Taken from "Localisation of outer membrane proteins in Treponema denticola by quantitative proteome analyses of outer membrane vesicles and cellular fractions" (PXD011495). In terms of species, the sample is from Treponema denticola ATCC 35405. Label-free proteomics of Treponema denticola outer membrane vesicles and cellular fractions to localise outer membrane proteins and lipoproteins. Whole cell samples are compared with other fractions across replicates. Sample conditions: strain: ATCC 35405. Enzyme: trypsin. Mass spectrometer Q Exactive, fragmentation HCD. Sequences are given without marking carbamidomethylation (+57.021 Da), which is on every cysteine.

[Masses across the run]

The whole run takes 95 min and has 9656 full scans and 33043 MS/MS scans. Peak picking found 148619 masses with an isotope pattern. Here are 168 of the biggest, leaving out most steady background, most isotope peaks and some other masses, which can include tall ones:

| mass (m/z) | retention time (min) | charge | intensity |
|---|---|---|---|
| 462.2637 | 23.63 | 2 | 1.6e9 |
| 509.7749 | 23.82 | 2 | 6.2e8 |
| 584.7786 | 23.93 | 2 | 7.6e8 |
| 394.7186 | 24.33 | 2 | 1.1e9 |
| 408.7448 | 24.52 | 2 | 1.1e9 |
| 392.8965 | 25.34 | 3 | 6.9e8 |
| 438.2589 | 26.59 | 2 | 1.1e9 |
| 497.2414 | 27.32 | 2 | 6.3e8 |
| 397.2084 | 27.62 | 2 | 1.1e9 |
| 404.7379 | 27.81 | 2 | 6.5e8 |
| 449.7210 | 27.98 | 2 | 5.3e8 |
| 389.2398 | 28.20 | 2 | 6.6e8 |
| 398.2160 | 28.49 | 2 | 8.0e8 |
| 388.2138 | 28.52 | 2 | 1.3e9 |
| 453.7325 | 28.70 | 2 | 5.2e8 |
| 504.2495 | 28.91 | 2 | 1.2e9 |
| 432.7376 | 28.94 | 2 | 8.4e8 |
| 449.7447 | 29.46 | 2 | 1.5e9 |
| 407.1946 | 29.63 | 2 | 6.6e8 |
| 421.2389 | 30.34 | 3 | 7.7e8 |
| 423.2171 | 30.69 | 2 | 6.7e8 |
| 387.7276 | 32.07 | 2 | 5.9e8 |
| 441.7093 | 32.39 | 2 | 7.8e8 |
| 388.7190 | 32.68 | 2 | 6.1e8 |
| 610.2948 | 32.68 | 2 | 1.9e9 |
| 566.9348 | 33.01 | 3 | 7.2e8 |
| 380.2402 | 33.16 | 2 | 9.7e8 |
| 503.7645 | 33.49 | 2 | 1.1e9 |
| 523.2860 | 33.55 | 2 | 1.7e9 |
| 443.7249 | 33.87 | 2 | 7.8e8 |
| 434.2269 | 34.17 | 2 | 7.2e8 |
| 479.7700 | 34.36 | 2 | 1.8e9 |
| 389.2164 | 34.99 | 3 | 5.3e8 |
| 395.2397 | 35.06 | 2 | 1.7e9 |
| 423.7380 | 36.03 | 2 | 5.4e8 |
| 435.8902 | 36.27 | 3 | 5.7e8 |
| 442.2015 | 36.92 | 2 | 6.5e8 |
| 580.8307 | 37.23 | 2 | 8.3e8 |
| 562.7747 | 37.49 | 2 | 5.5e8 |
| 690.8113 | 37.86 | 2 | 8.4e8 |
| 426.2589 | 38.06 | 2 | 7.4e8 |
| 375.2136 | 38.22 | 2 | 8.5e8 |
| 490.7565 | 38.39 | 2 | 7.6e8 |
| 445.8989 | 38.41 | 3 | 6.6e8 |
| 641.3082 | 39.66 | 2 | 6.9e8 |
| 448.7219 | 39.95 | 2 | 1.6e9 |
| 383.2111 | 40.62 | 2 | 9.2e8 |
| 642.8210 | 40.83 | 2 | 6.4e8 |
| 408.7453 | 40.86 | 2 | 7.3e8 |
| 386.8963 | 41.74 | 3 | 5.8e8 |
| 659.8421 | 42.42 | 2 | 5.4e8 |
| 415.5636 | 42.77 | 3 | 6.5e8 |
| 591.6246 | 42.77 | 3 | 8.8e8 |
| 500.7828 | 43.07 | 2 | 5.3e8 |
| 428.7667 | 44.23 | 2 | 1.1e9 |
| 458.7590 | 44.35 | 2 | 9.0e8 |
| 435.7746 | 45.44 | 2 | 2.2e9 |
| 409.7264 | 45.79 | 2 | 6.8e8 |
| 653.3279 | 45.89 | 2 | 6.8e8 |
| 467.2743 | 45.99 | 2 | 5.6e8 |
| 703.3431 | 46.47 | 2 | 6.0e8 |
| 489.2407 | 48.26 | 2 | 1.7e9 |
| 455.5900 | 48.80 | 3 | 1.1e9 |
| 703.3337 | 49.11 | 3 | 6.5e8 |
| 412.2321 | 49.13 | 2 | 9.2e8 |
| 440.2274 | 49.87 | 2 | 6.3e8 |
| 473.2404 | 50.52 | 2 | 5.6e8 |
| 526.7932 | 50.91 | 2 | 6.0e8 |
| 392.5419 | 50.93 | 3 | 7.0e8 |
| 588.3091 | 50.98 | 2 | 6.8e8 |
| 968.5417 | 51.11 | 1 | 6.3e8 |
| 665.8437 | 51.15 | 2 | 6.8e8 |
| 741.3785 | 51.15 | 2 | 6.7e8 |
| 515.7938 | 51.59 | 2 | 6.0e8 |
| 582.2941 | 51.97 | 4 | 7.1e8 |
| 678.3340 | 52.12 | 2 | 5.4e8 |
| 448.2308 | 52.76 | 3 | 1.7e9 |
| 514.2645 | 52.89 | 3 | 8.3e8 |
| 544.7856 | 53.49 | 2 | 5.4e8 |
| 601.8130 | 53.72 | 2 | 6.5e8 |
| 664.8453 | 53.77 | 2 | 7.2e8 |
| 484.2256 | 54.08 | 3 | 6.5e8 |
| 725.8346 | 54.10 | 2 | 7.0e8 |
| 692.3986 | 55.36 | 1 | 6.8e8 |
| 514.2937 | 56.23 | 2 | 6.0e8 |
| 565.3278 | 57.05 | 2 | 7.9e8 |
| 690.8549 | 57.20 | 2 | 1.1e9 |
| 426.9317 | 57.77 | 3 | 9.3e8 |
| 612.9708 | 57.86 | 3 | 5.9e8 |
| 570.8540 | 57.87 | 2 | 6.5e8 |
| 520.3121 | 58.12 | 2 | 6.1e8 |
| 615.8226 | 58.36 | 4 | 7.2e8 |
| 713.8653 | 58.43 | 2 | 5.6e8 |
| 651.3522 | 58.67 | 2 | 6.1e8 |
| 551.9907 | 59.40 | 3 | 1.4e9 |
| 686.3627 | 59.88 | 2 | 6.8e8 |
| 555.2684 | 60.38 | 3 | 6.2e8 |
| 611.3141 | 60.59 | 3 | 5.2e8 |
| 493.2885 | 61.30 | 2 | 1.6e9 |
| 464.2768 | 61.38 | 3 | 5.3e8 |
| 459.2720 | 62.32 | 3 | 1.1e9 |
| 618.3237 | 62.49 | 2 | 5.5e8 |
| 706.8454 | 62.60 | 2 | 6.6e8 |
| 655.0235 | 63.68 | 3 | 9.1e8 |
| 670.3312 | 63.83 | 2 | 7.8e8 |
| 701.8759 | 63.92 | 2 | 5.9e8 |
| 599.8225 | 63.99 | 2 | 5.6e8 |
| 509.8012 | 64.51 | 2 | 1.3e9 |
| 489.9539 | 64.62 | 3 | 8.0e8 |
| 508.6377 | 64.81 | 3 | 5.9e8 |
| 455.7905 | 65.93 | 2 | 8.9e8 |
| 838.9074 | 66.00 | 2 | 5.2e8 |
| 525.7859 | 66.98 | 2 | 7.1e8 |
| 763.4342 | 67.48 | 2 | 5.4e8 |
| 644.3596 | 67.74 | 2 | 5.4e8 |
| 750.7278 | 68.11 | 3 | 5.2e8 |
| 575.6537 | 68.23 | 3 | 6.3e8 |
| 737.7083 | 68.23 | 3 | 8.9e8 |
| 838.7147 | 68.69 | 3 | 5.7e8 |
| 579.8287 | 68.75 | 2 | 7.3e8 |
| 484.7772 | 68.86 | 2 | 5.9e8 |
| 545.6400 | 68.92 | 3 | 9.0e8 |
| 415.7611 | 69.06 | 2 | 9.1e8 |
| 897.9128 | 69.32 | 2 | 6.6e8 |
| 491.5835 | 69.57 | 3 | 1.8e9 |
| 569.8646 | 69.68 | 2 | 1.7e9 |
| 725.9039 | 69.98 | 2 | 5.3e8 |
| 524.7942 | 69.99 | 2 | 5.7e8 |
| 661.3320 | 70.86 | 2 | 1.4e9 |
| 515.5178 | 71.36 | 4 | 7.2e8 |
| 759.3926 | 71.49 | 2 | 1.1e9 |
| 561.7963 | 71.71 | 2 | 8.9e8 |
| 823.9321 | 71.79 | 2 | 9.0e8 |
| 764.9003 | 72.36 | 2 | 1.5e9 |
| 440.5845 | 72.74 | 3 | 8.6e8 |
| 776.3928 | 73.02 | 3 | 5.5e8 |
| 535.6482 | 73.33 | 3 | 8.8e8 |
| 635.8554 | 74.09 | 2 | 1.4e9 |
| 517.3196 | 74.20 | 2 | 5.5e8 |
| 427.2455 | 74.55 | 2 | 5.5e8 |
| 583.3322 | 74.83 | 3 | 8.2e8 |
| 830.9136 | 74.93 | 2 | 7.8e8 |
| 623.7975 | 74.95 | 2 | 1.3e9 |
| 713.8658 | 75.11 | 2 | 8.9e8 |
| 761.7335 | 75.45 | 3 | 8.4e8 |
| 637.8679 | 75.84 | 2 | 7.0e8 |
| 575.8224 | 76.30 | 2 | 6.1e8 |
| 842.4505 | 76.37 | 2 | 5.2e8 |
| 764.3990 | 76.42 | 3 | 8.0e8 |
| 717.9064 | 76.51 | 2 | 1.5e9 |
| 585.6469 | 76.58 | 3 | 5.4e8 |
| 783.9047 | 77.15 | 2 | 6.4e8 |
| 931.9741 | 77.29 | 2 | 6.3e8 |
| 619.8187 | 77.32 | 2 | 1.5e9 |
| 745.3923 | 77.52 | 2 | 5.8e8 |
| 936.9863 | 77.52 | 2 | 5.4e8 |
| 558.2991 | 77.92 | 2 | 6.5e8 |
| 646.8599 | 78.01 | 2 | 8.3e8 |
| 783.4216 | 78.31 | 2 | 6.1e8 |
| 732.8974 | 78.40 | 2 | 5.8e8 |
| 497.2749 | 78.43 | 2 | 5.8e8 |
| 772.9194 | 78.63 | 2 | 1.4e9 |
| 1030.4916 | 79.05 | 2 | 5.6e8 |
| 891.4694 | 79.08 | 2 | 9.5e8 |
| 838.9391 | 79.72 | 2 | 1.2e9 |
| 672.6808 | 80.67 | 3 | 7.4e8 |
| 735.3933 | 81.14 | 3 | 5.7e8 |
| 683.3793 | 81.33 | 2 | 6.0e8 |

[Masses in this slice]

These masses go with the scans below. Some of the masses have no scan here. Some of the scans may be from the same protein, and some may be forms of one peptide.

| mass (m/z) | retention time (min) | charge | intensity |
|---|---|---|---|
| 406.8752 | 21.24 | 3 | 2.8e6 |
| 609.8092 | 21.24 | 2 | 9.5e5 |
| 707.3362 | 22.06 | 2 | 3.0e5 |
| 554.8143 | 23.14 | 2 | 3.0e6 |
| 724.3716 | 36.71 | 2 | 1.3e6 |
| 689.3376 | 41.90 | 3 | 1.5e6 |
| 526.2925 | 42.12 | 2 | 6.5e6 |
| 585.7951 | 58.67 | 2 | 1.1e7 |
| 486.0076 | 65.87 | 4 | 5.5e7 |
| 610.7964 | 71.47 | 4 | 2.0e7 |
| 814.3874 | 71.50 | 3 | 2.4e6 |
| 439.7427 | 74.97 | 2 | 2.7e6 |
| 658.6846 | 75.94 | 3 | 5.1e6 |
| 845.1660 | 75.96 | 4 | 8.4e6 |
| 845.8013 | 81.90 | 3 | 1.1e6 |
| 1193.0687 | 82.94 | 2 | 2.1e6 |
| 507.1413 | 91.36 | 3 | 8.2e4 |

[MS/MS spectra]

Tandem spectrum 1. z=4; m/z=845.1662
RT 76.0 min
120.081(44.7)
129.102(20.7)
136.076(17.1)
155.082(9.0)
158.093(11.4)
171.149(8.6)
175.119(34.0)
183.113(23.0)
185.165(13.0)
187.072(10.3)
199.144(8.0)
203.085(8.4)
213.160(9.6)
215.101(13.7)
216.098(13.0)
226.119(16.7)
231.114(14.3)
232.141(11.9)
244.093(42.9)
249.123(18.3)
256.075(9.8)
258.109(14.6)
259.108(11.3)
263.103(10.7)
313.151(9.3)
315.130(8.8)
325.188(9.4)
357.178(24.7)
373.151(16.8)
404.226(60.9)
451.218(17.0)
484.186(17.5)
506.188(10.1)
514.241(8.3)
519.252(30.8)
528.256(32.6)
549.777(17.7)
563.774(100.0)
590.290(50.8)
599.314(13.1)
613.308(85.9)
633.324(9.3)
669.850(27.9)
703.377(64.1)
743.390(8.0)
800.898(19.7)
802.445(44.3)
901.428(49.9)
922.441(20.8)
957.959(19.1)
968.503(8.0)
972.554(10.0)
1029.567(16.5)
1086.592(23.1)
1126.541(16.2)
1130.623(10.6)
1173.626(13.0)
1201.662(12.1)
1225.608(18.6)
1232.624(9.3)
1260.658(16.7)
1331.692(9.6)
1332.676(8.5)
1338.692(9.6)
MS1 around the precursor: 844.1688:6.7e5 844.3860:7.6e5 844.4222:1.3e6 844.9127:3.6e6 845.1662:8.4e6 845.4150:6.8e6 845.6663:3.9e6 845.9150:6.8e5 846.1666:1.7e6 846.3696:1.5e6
Assignment: VVAHQHGGDPGAVIFDAGDAMASSGGGLVLADTAGR isolated at M+1
Confidence: 99%
Protein: Signal recognition particle-docking protein FtsY (ftsY, Q73L22)
Assignments: 563.774 b12^2, 613.308 b13^2, 703.377 y7, 404.226 y4, 590.290 y6, 901.428 b9, 120.081 immonium F, 802.445 y8, 244.093 DAG internal, 175.119 y1, 528.256 b11^2, 519.252 y5, 669.850 b14^2, 1086.592 y12, 922.441 b19^2, 800.898 b16^2, 957.959 b20^2, 1225.608 b13, 451.218 b9^2, 1260.658 y14, 226.119 PGA internal, 1029.567 y11, 1126.541 b12, 185.165 VI-28 internal, 1173.626 y13, 232.141 y2, 158.093 y1-17, 263.103 FD internal, 187.072 DA internal, 972.554 y10, 1331.692 y15, 1338.692 b14, 213.160 VI internal, 325.188 PGAV internal, 155.082 PG internal, 315.130 AGDA internal, 171.149 a2, 203.085 AM internal, 743.390 b15^2, 199.144 b2

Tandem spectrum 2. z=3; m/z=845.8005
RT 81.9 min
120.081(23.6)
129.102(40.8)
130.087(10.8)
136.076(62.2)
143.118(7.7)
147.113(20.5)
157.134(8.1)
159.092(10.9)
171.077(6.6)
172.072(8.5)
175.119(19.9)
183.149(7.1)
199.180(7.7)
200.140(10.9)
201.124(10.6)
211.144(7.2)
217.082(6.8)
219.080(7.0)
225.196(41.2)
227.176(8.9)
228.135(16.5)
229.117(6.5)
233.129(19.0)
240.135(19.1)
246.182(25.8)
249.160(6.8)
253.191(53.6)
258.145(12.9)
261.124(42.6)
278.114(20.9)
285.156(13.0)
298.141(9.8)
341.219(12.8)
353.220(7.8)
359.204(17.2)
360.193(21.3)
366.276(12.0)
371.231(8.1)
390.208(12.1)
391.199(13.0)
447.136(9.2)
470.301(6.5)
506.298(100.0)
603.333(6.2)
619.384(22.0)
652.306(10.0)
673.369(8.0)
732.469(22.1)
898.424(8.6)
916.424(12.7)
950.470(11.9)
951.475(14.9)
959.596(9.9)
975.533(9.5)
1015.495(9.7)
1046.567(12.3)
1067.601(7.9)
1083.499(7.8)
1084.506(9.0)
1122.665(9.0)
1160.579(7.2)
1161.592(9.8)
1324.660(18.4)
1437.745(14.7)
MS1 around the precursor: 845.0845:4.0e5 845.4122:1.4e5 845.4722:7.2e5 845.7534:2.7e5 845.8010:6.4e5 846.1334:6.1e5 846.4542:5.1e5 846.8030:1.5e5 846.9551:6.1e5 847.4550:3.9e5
Assignment: EKLVSEDDVLNGLYNILLPYVK isolated at M+1
Confidence: 95%
Next best: EKLVSEDDVLN[+0.9840]GLYNILLPYVK [5%]
Either deamidation, or the instrument picked a heavier isotope.
Protein: Signal recognition particle-docking protein FtsY (ftsY, Q73L22)
Assignments for the leading candidate: 506.298 y4, 136.076 immonium Y, 129.102 y1-18, 246.182 y2, 732.469 y6, 619.384 y5, 360.193 PYV internal, 147.113 y1, 240.135 b2-18, 391.199 LYN internal, 285.156 LNG internal, 258.145 b2, 341.219 NIL internal, 916.424 b8, 130.087 y1-17, 959.596 y8, 1015.495 b9, 447.136 SEDD internal, 1122.665 y9, 898.424 b8-18, 371.231 b3, 353.220 b3-18, 470.301 b4

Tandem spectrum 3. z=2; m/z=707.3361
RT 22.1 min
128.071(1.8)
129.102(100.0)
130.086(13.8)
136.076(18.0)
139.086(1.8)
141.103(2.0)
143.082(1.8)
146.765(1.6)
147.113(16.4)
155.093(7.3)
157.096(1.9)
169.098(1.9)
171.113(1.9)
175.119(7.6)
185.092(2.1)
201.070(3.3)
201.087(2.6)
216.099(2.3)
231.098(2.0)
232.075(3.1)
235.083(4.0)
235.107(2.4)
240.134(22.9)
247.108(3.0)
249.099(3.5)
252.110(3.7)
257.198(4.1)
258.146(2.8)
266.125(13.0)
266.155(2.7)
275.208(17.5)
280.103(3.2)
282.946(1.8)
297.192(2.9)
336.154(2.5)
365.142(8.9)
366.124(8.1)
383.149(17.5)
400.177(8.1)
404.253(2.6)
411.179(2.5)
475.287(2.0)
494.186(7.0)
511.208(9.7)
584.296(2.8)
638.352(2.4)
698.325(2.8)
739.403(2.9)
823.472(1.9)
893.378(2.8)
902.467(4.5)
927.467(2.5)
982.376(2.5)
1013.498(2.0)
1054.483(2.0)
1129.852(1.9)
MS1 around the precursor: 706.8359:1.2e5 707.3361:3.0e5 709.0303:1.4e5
Assignment: MNHQYTYAEKK isolated at M+1
Confidence: 99%
Protein: Histidine--tRNA ligase (hisS, P60920)
Assignments: 129.102 y1-18, 136.076 immonium Y, 275.208 y2, 383.149 b3, 147.113 y1, 130.086 y1-17, 511.208 b4, 365.142 b3-18, 366.124 b3-17, 494.186 b4-17, 902.467 y7, 257.198 y2-18, 739.403 y6, 584.296 y9^2, 698.325 precursor-17^2, 404.253 y3, 336.154 TYA internal, 638.352 y5, 1013.498 y8-17, 475.287 y4

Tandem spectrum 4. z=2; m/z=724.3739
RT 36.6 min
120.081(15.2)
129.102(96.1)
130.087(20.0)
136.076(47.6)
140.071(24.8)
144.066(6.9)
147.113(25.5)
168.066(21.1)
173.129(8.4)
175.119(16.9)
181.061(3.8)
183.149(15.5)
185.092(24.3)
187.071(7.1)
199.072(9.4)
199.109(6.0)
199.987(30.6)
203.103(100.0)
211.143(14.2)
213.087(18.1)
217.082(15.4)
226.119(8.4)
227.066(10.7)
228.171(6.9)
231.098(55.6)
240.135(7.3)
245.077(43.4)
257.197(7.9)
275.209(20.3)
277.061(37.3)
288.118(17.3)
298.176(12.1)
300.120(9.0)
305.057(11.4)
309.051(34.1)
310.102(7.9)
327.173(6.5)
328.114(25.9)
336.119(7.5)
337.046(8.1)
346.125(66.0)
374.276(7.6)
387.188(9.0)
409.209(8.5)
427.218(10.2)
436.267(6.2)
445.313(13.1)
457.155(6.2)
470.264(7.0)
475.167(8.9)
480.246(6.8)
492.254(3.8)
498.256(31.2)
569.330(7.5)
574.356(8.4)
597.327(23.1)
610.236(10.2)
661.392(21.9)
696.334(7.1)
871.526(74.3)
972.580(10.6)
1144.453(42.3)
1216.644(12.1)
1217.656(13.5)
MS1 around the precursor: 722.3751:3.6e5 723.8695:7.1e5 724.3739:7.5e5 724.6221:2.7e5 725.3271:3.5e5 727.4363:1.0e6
Assignment: TEDETPLSEAVKK isolated at M+1
Confidence: 99%
Protein: Histidine--tRNA ligase (hisS, P60920)
Assignments: 203.103 a2, 129.102 y1-18, 871.526 y8, 346.125 b3, 231.098 b2, 498.256 PLSEA internal, 328.114 b3-18, 147.113 y1, 597.327 PLSEAV internal, 661.392 y6, 275.209 y2, 130.087 y1-17, 213.087 b2-18, 288.118 SEA internal, 1217.656 y11 M+1, 445.313 y4, 298.176 PLS internal, 1216.644 y11, 972.580 y9, 427.218 PLSE internal, 387.188 SEAV internal, 475.167 b4, 574.356 y5, 257.197 y2-18, 374.276 y3, 436.267 y8^2, 457.155 b4-18

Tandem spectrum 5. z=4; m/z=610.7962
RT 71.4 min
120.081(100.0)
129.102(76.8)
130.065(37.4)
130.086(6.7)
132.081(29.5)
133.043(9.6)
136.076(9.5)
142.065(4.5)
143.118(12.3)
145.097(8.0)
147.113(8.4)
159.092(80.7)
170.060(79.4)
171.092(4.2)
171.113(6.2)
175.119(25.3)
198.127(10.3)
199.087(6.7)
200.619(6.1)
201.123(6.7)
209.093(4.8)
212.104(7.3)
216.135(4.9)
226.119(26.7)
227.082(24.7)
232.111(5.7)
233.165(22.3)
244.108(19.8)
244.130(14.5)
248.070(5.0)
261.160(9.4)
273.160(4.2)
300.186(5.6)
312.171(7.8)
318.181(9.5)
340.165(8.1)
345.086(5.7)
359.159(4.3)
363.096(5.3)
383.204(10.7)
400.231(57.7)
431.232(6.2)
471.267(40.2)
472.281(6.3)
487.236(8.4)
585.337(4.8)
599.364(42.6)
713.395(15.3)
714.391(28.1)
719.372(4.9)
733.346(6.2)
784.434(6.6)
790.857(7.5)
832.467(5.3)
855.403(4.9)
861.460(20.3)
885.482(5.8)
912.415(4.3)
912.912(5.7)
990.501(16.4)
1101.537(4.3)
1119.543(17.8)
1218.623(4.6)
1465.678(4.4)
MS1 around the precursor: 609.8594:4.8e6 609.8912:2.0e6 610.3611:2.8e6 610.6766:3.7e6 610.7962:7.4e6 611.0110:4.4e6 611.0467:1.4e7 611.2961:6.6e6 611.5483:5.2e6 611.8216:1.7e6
Assignment: WGLFLDKDSCVEEFDKAPQR
Confidence: 99%
Protein: Histidine--tRNA ligase (hisS, P60920)
Assignments: 120.081 immonium F, 159.092 immonium W, 400.231 y3, 599.364 y5, 471.267 y4, 714.391 y6, 226.119 PQ internal, 175.119 y1, 233.165 LF-28 internal, 861.460 y7, 244.108 b2, 1119.543 y9, 990.501 y8, 244.130 DK internal, 143.118 GL-28 internal, 383.204 y3-17, 133.043 immonium C(cam), 318.181 GLF internal, 261.160 LF internal, 487.236 y8-17^2, 790.857 y13^2, 171.113 GL internal, 733.346 y12^2, 431.232 y7^2, 200.619 y3^2, 912.912 y15^2 M+1, 345.086 DSC-18 internal, 300.186 y5^2, 363.096 DSC internal, 248.070 SC internal, 1218.623 y10, 1465.678 y12, 912.415 y15^2, 359.159 DKD internal, 1101.537 y9-18
Probable second peptide in the scan: SKLFNELITAGANPNLK (3+, m/z 610.68): 147.113 y1, 216.135 b2, 585.337 y5, 713.395 y7, 719.372 b6, 784.434 y8, 885.482 y9

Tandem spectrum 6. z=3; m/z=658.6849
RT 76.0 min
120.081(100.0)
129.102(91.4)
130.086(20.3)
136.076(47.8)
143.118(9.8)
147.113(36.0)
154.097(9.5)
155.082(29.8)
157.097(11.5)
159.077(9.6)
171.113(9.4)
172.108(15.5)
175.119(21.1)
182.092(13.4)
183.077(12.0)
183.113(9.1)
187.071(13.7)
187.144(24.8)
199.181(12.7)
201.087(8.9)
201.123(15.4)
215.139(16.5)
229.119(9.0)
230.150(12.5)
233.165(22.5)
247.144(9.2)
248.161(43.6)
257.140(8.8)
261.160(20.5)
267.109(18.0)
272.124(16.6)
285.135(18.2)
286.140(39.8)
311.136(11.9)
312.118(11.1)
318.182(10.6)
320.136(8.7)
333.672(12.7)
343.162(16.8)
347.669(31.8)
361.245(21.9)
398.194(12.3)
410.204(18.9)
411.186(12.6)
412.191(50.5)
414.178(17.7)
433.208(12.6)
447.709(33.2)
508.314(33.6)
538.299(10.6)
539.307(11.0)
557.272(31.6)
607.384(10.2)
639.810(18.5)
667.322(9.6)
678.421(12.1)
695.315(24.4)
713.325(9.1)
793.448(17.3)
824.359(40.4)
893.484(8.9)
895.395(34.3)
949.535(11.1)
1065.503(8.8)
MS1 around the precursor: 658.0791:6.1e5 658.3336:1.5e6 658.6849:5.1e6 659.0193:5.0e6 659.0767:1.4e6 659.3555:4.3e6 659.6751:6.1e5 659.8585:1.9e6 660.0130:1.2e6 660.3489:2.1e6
Assignment: QAEVFHEAIGVDAVFLTK
Confidence: 90%
Protein: Signal recognition particle-docking protein FtsY (ftsY, Q73L22)
Assignments: 120.081 immonium F, 129.102 y1-18, 412.191 b7-18^2, 248.161 y2, 824.359 b7-17, 286.140 VDA internal, 147.113 y1, 895.395 b8-17, 508.314 y4, 447.709 b8-18^2, 347.669 b6-18^2, 557.272 b5-18, 187.144 LT-28 internal, 695.315 b6-17, 233.165 FL-28 internal, 361.245 y3, 261.160 FL internal, 130.086 y1-17, 410.204 b4-18, 639.810 b12-18^2, 285.135 FH internal, 267.109 HE internal, 414.178 FHE internal, 793.448 y7, 343.162 GVDA internal, 272.124 GVD internal, 215.139 LT internal, 172.108 a2, 201.123 EV-28 internal, 187.071 DA internal, 182.092 b2-18, 411.186 b4-17, 433.208 DAVF internal, 230.150 y2-18, 678.421 y6, 183.077 b2-17, 311.136 b3-18, 157.097 GV internal, 312.118 b3-17, 949.535 y9, 318.182 AVF internal, 607.384 y5, 143.118 IG-28 internal, 159.077 DA-28 internal, 171.113 IG internal, 247.144 VF internal, 229.119 EV internal, 201.087 AE internal, 1065.503 b10-17, 257.140 FH-28 internal

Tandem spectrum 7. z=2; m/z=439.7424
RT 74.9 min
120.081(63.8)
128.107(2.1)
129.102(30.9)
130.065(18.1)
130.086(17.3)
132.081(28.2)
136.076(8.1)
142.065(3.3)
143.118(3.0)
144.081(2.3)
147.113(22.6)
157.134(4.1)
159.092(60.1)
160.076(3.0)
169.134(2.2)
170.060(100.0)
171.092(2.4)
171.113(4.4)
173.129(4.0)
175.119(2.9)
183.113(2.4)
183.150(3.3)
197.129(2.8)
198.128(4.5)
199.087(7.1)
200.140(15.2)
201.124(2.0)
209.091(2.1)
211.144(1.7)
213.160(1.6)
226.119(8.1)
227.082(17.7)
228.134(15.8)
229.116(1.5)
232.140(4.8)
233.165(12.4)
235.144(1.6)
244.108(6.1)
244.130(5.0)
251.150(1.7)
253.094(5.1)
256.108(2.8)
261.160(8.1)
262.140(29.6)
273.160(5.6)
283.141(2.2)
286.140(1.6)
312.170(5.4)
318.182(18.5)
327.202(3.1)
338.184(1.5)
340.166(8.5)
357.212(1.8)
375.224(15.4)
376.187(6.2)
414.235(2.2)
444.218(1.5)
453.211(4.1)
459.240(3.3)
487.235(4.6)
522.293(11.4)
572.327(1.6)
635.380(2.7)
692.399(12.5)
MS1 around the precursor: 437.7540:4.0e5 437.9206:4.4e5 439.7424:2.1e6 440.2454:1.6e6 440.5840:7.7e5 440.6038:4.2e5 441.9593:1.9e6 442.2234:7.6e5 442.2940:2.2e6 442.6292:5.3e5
Assignment: WGLFLDK
Confidence: 99%
Protein: Histidine--tRNA ligase (hisS, P60920)
Assignments: 120.081 immonium F, 159.092 immonium W, 129.102 y1-18, 262.140 y2, 147.113 y1, 318.182 GLF internal, 130.086 y1-17, 375.224 y3, 692.399 y6, 522.293 y4, 376.187 FLD internal, 244.108 b2, 244.130 y2-18, 635.380 y5, 357.212 y3-18

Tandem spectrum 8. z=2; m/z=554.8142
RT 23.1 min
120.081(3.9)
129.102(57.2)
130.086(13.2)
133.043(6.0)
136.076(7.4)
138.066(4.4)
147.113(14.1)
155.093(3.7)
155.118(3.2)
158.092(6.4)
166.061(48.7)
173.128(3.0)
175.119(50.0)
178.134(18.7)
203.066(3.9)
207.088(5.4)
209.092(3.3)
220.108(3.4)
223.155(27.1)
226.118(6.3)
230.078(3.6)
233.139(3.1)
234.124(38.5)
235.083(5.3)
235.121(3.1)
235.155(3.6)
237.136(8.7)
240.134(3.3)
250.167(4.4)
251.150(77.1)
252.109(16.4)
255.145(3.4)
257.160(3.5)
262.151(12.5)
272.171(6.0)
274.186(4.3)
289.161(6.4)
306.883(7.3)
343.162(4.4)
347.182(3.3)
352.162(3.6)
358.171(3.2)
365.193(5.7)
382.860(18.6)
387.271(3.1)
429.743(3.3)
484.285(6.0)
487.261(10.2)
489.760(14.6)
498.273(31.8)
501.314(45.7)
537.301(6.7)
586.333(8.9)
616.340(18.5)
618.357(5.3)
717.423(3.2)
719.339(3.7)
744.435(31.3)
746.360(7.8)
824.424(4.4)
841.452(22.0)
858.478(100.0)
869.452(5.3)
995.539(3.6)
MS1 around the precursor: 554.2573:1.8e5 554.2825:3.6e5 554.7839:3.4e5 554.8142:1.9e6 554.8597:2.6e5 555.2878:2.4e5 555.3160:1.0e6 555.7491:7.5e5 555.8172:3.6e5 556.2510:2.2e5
Assignment: LHNKDNLVR
Confidence: 99%
Protein: Signal recognition particle-docking protein FtsY (ftsY, Q73L22)
Assignments: 858.478 y7, 251.150 b2, 175.119 y1, 501.314 y4, 498.273 y8^2, 744.435 y6, 223.155 a2, 841.452 y7-17, 616.340 y5, 252.109 HN internal, 489.760 y8-17^2, 158.092 y1-17, 484.285 y4-17, 365.193 b3, 343.162 DNL internal, 274.186 y2, 230.078 DN internal, 995.539 y8, 257.160 y2-17, 429.743 y7^2, 347.182 b3-18, 358.171 NKD internal, 387.271 y3, 233.139 b2-18

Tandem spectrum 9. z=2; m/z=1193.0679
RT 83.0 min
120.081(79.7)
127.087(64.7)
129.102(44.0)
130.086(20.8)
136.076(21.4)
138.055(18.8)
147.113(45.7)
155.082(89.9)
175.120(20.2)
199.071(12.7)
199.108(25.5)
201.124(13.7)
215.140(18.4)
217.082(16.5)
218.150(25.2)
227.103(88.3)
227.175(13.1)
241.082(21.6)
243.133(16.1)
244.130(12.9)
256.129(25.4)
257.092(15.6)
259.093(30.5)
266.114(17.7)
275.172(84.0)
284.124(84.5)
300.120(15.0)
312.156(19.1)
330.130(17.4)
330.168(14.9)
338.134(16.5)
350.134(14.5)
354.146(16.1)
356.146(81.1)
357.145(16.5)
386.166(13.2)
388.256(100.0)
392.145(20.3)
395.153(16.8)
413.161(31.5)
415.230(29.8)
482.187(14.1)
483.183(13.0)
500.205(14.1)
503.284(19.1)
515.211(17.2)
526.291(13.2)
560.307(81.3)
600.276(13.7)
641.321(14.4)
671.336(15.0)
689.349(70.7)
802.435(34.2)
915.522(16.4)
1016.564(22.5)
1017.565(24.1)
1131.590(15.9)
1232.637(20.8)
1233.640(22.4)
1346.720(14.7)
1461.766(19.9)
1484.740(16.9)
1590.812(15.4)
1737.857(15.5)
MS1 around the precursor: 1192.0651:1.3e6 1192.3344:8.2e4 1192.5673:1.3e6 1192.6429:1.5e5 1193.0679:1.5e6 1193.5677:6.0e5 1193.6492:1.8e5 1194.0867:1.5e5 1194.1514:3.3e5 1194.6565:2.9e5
Assignment: GPEESFFEDLTDTLIEGDIGAK isolated at M+2
Confidence: 99%
Protein: Signal recognition particle-docking protein FtsY (ftsY, Q73L22)
Assignments: 388.256 y4, 155.082 b2, 227.103 PE internal, 284.124 b3, 275.172 y3, 560.307 y6, 356.146 PEE internal, 120.081 immonium F, 689.349 y7, 127.087 a2, 147.113 y1, 129.102 y1-18, 802.435 y8, 259.093 EE internal, 199.108 PE-28 internal, 256.129 a3, 218.150 y2, 1017.565 y10 M+1, 1016.564 y10, 1233.640 y12 M+1, 241.082 EE-18 internal, 130.086 y1-17, 1232.637 y12, 392.145 FED internal, 312.156 DLT-18 internal, 503.284 y5, 215.140 LT internal, 266.114 b3-18, 395.153 b4-18, 338.134 PEE-18 internal, 217.082 ES internal, 915.522 y9, 243.133 IE internal, 1131.590 y11, 671.336 y7-18, 330.168 DLT internal, 482.187 b5-18, 500.205 b5, 201.124 y2-17, 227.175 LI internal, 199.071 ES-18 internal

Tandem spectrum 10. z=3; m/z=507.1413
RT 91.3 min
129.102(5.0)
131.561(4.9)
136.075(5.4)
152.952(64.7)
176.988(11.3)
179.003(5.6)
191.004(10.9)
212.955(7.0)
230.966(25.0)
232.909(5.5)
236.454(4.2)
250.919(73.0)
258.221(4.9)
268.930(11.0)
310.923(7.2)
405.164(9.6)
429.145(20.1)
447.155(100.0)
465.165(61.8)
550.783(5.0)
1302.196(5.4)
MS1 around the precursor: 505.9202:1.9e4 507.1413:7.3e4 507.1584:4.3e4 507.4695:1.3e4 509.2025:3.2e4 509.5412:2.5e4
Assignment: no reliable match

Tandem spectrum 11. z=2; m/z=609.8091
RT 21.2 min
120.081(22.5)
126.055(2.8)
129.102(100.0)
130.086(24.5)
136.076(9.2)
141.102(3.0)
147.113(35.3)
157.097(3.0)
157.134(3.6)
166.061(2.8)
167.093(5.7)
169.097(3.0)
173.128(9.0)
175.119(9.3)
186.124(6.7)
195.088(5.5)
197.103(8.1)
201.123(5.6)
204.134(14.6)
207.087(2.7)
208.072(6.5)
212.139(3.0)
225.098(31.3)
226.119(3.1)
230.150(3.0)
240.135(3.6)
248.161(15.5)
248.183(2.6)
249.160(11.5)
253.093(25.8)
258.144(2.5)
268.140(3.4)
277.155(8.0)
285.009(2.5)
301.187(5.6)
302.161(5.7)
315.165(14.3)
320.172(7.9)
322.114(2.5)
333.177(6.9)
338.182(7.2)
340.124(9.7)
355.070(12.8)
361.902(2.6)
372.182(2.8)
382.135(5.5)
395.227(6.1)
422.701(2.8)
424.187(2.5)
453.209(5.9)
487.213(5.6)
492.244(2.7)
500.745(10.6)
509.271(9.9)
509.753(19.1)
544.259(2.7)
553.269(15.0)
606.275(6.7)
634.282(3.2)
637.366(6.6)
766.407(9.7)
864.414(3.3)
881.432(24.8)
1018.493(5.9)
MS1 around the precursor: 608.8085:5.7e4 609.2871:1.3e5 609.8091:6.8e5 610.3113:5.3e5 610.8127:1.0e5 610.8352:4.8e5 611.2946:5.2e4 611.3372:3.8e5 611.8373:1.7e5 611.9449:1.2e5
Assignment: ISHDEKNFTK
Confidence: 99%
Protein: HutD-family protein (TDE_2575, Q73K16)
Assignments: 129.102 y1-18, 147.113 y1, 225.098 SH internal, 253.093 HD internal, 881.432 y7, 130.086 y1-17, 120.081 immonium F, 509.753 y8^2, 248.161 y2, 553.269 y9^2, 500.745 y8-18^2, 509.271 y4, 766.407 y6, 340.124 SHD internal, 173.128 a2, 197.103 SH-28 internal, 320.172 b3-18, 338.182 b3, 637.366 y5, 395.227 y3, 1018.493 y8, 453.209 b4, 201.123 b2, 487.213 DEKN internal, 382.135 HDE internal, 240.135 EK-18 internal, 864.414 y7-17, 230.150 y2-18, 544.259 y9-18^2, 207.087 SH-18 internal, 492.244 y4-17, 258.144 EK internal, 322.114 SHD-18 internal

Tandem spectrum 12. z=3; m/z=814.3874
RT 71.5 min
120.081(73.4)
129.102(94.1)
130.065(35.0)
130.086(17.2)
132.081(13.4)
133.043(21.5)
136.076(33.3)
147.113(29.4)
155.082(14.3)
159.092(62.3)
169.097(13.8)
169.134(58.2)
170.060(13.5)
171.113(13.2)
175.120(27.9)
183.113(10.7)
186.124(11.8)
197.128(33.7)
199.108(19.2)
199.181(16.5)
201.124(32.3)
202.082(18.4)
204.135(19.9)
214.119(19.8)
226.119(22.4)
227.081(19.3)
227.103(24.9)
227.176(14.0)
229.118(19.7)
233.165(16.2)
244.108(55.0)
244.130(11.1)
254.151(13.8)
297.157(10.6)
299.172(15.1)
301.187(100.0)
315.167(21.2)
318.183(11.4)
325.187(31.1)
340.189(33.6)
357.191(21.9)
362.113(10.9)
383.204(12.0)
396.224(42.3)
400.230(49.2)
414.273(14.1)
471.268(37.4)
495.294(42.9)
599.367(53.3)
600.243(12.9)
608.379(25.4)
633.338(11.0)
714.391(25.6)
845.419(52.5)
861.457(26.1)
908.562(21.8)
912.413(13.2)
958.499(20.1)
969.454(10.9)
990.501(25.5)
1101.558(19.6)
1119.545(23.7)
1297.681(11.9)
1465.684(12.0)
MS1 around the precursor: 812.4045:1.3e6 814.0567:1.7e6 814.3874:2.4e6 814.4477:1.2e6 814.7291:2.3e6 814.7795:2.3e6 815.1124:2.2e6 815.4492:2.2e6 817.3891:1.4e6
Assignment: WGLFLDKDSCVEEFDKAPQR isolated at M+1
Confidence: 90%
Protein: Histidine--tRNA ligase (hisS, P60920)
Assignments: 120.081 immonium F, 159.092 immonium W, 244.108 b2, 599.367 y5, 400.230 y3, 471.268 y4, 175.120 y1, 861.457 y7, 714.391 y6, 990.501 y8, 1119.545 y9, 357.191 b3, 133.043 immonium C(cam), 315.167 DKA internal, 912.413 y15^2, 383.204 y3-17, 1465.684 y12, 318.183 GLF internal, 297.157 APQ internal

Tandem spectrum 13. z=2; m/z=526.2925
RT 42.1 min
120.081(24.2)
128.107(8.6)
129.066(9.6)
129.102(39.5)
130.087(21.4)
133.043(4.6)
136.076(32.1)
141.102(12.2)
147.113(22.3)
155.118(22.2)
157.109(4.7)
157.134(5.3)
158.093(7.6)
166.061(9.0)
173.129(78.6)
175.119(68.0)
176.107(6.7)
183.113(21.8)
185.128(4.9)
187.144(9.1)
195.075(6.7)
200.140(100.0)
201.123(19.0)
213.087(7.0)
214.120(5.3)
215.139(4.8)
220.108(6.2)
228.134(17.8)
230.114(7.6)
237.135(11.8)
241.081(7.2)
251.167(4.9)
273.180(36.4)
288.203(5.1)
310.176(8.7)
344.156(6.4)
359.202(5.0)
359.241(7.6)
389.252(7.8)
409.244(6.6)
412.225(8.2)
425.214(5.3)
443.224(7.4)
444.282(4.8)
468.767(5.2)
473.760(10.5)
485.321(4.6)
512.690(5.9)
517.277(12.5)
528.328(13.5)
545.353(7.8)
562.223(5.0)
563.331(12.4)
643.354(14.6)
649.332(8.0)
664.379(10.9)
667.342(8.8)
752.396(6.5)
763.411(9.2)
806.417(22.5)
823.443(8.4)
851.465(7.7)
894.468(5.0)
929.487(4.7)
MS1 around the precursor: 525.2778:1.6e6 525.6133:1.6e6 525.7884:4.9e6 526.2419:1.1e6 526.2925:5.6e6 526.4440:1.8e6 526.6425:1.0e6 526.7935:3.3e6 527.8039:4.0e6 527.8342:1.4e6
Assignment: SIVNTQVYK
Confidence: 99%
Protein: Sulfotransferase domain-containing protein (TDE_1428, Q73MS9)
Assignments: 173.129 a2, 129.102 y1-18, 136.076 immonium Y, 147.113 y1, 183.113 b2-18, 130.087 y1-17, 201.123 b2, 310.176 y2, 851.465 y7, 443.224 VNTQ internal, 409.244 y3, 752.396 y6, 344.156 NTQ internal

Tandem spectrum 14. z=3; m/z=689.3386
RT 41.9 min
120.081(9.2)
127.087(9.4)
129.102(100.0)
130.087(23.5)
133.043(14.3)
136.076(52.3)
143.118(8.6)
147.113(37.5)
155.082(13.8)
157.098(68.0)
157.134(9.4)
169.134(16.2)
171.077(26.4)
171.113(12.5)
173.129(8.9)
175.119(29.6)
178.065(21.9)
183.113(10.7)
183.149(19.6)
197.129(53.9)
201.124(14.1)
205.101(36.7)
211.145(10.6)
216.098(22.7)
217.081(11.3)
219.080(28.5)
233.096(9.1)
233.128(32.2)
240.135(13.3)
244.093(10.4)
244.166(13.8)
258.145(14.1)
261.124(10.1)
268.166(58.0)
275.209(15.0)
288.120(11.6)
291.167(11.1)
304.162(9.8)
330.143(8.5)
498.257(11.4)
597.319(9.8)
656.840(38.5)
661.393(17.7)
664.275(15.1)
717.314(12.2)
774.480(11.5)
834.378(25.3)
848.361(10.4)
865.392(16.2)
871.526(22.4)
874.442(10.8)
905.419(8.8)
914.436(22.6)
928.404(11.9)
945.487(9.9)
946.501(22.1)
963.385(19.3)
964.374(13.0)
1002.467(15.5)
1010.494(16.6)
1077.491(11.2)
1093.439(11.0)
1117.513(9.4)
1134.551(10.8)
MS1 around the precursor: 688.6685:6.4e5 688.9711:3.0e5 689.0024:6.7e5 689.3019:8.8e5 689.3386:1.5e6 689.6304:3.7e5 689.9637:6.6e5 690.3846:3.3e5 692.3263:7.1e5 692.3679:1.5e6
Assignment: DMTNRTEDETPLSEAVKK isolated at M+2
Confidence: 90%
Protein: Histidine--tRNA ligase (hisS, P60920)
Assignments: 129.102 y1-18, 147.113 y1, 219.080 a2, 130.087 y1-17, 871.526 y8, 963.385 b8, 661.393 y6, 275.209 y2, 774.480 y7, 848.361 b7

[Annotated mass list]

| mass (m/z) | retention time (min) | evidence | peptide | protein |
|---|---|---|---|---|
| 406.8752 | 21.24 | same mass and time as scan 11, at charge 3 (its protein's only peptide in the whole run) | ISHDEKNFTK | HutD-family protein (Q73K16) (rests on one peptide) |
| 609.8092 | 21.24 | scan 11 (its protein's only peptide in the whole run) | ISHDEKNFTK | HutD-family protein (Q73K16) (rests on one peptide) |
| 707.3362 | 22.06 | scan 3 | MNHQYTYAEKK isolated at M+1 | hisS |
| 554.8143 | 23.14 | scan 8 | LHNKDNLVR | ftsY |
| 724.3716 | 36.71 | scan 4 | TEDETPLSEAVKK isolated at M+1 | hisS |
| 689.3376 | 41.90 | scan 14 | DMTNRTEDETPLSEAVKK isolated at M+2 | hisS |
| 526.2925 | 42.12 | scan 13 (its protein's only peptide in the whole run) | SIVNTQVYK | Sulfotransferase domain-containing protein (Q73MS9) (rests on one peptide) |
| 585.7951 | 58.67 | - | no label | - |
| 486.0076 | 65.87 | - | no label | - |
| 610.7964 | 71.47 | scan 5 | WGLFLDKDSCVEEFDKAPQR | hisS |
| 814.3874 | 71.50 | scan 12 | WGLFLDKDSCVEEFDKAPQR isolated at M+1 | hisS |
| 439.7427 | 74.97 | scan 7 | WGLFLDK | hisS |
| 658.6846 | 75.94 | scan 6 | QAEVFHEAIGVDAVFLTK | ftsY |
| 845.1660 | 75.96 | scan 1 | VVAHQHGGDPGAVIFDAGDAMASSGGGLVLADTAGR isolated at M+1 | ftsY |
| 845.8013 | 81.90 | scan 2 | EKLVSEDDVLNGLYNILLPYVK isolated at M+1 | ftsY |
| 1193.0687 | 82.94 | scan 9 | GPEESFFEDLTDTLIEGDIGAK isolated at M+2 | ftsY |
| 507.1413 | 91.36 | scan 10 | no label | - |

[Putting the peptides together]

- Scans 1, 2, 6, 8 and 9: 5 peptides of Signal recognition particle-docking protein FtsY (ftsY, Q73L22). These scans cover residues 19-40, 56-77, 147-191 and 226-243 of its 292 residues.
- Scans 3, 4, 5, 7, 12 and 14: 5 peptides of Histidine--tRNA ligase (hisS, P60920). These scans cover residues 385-395, 399-418 and 425-442 of its 448 residues.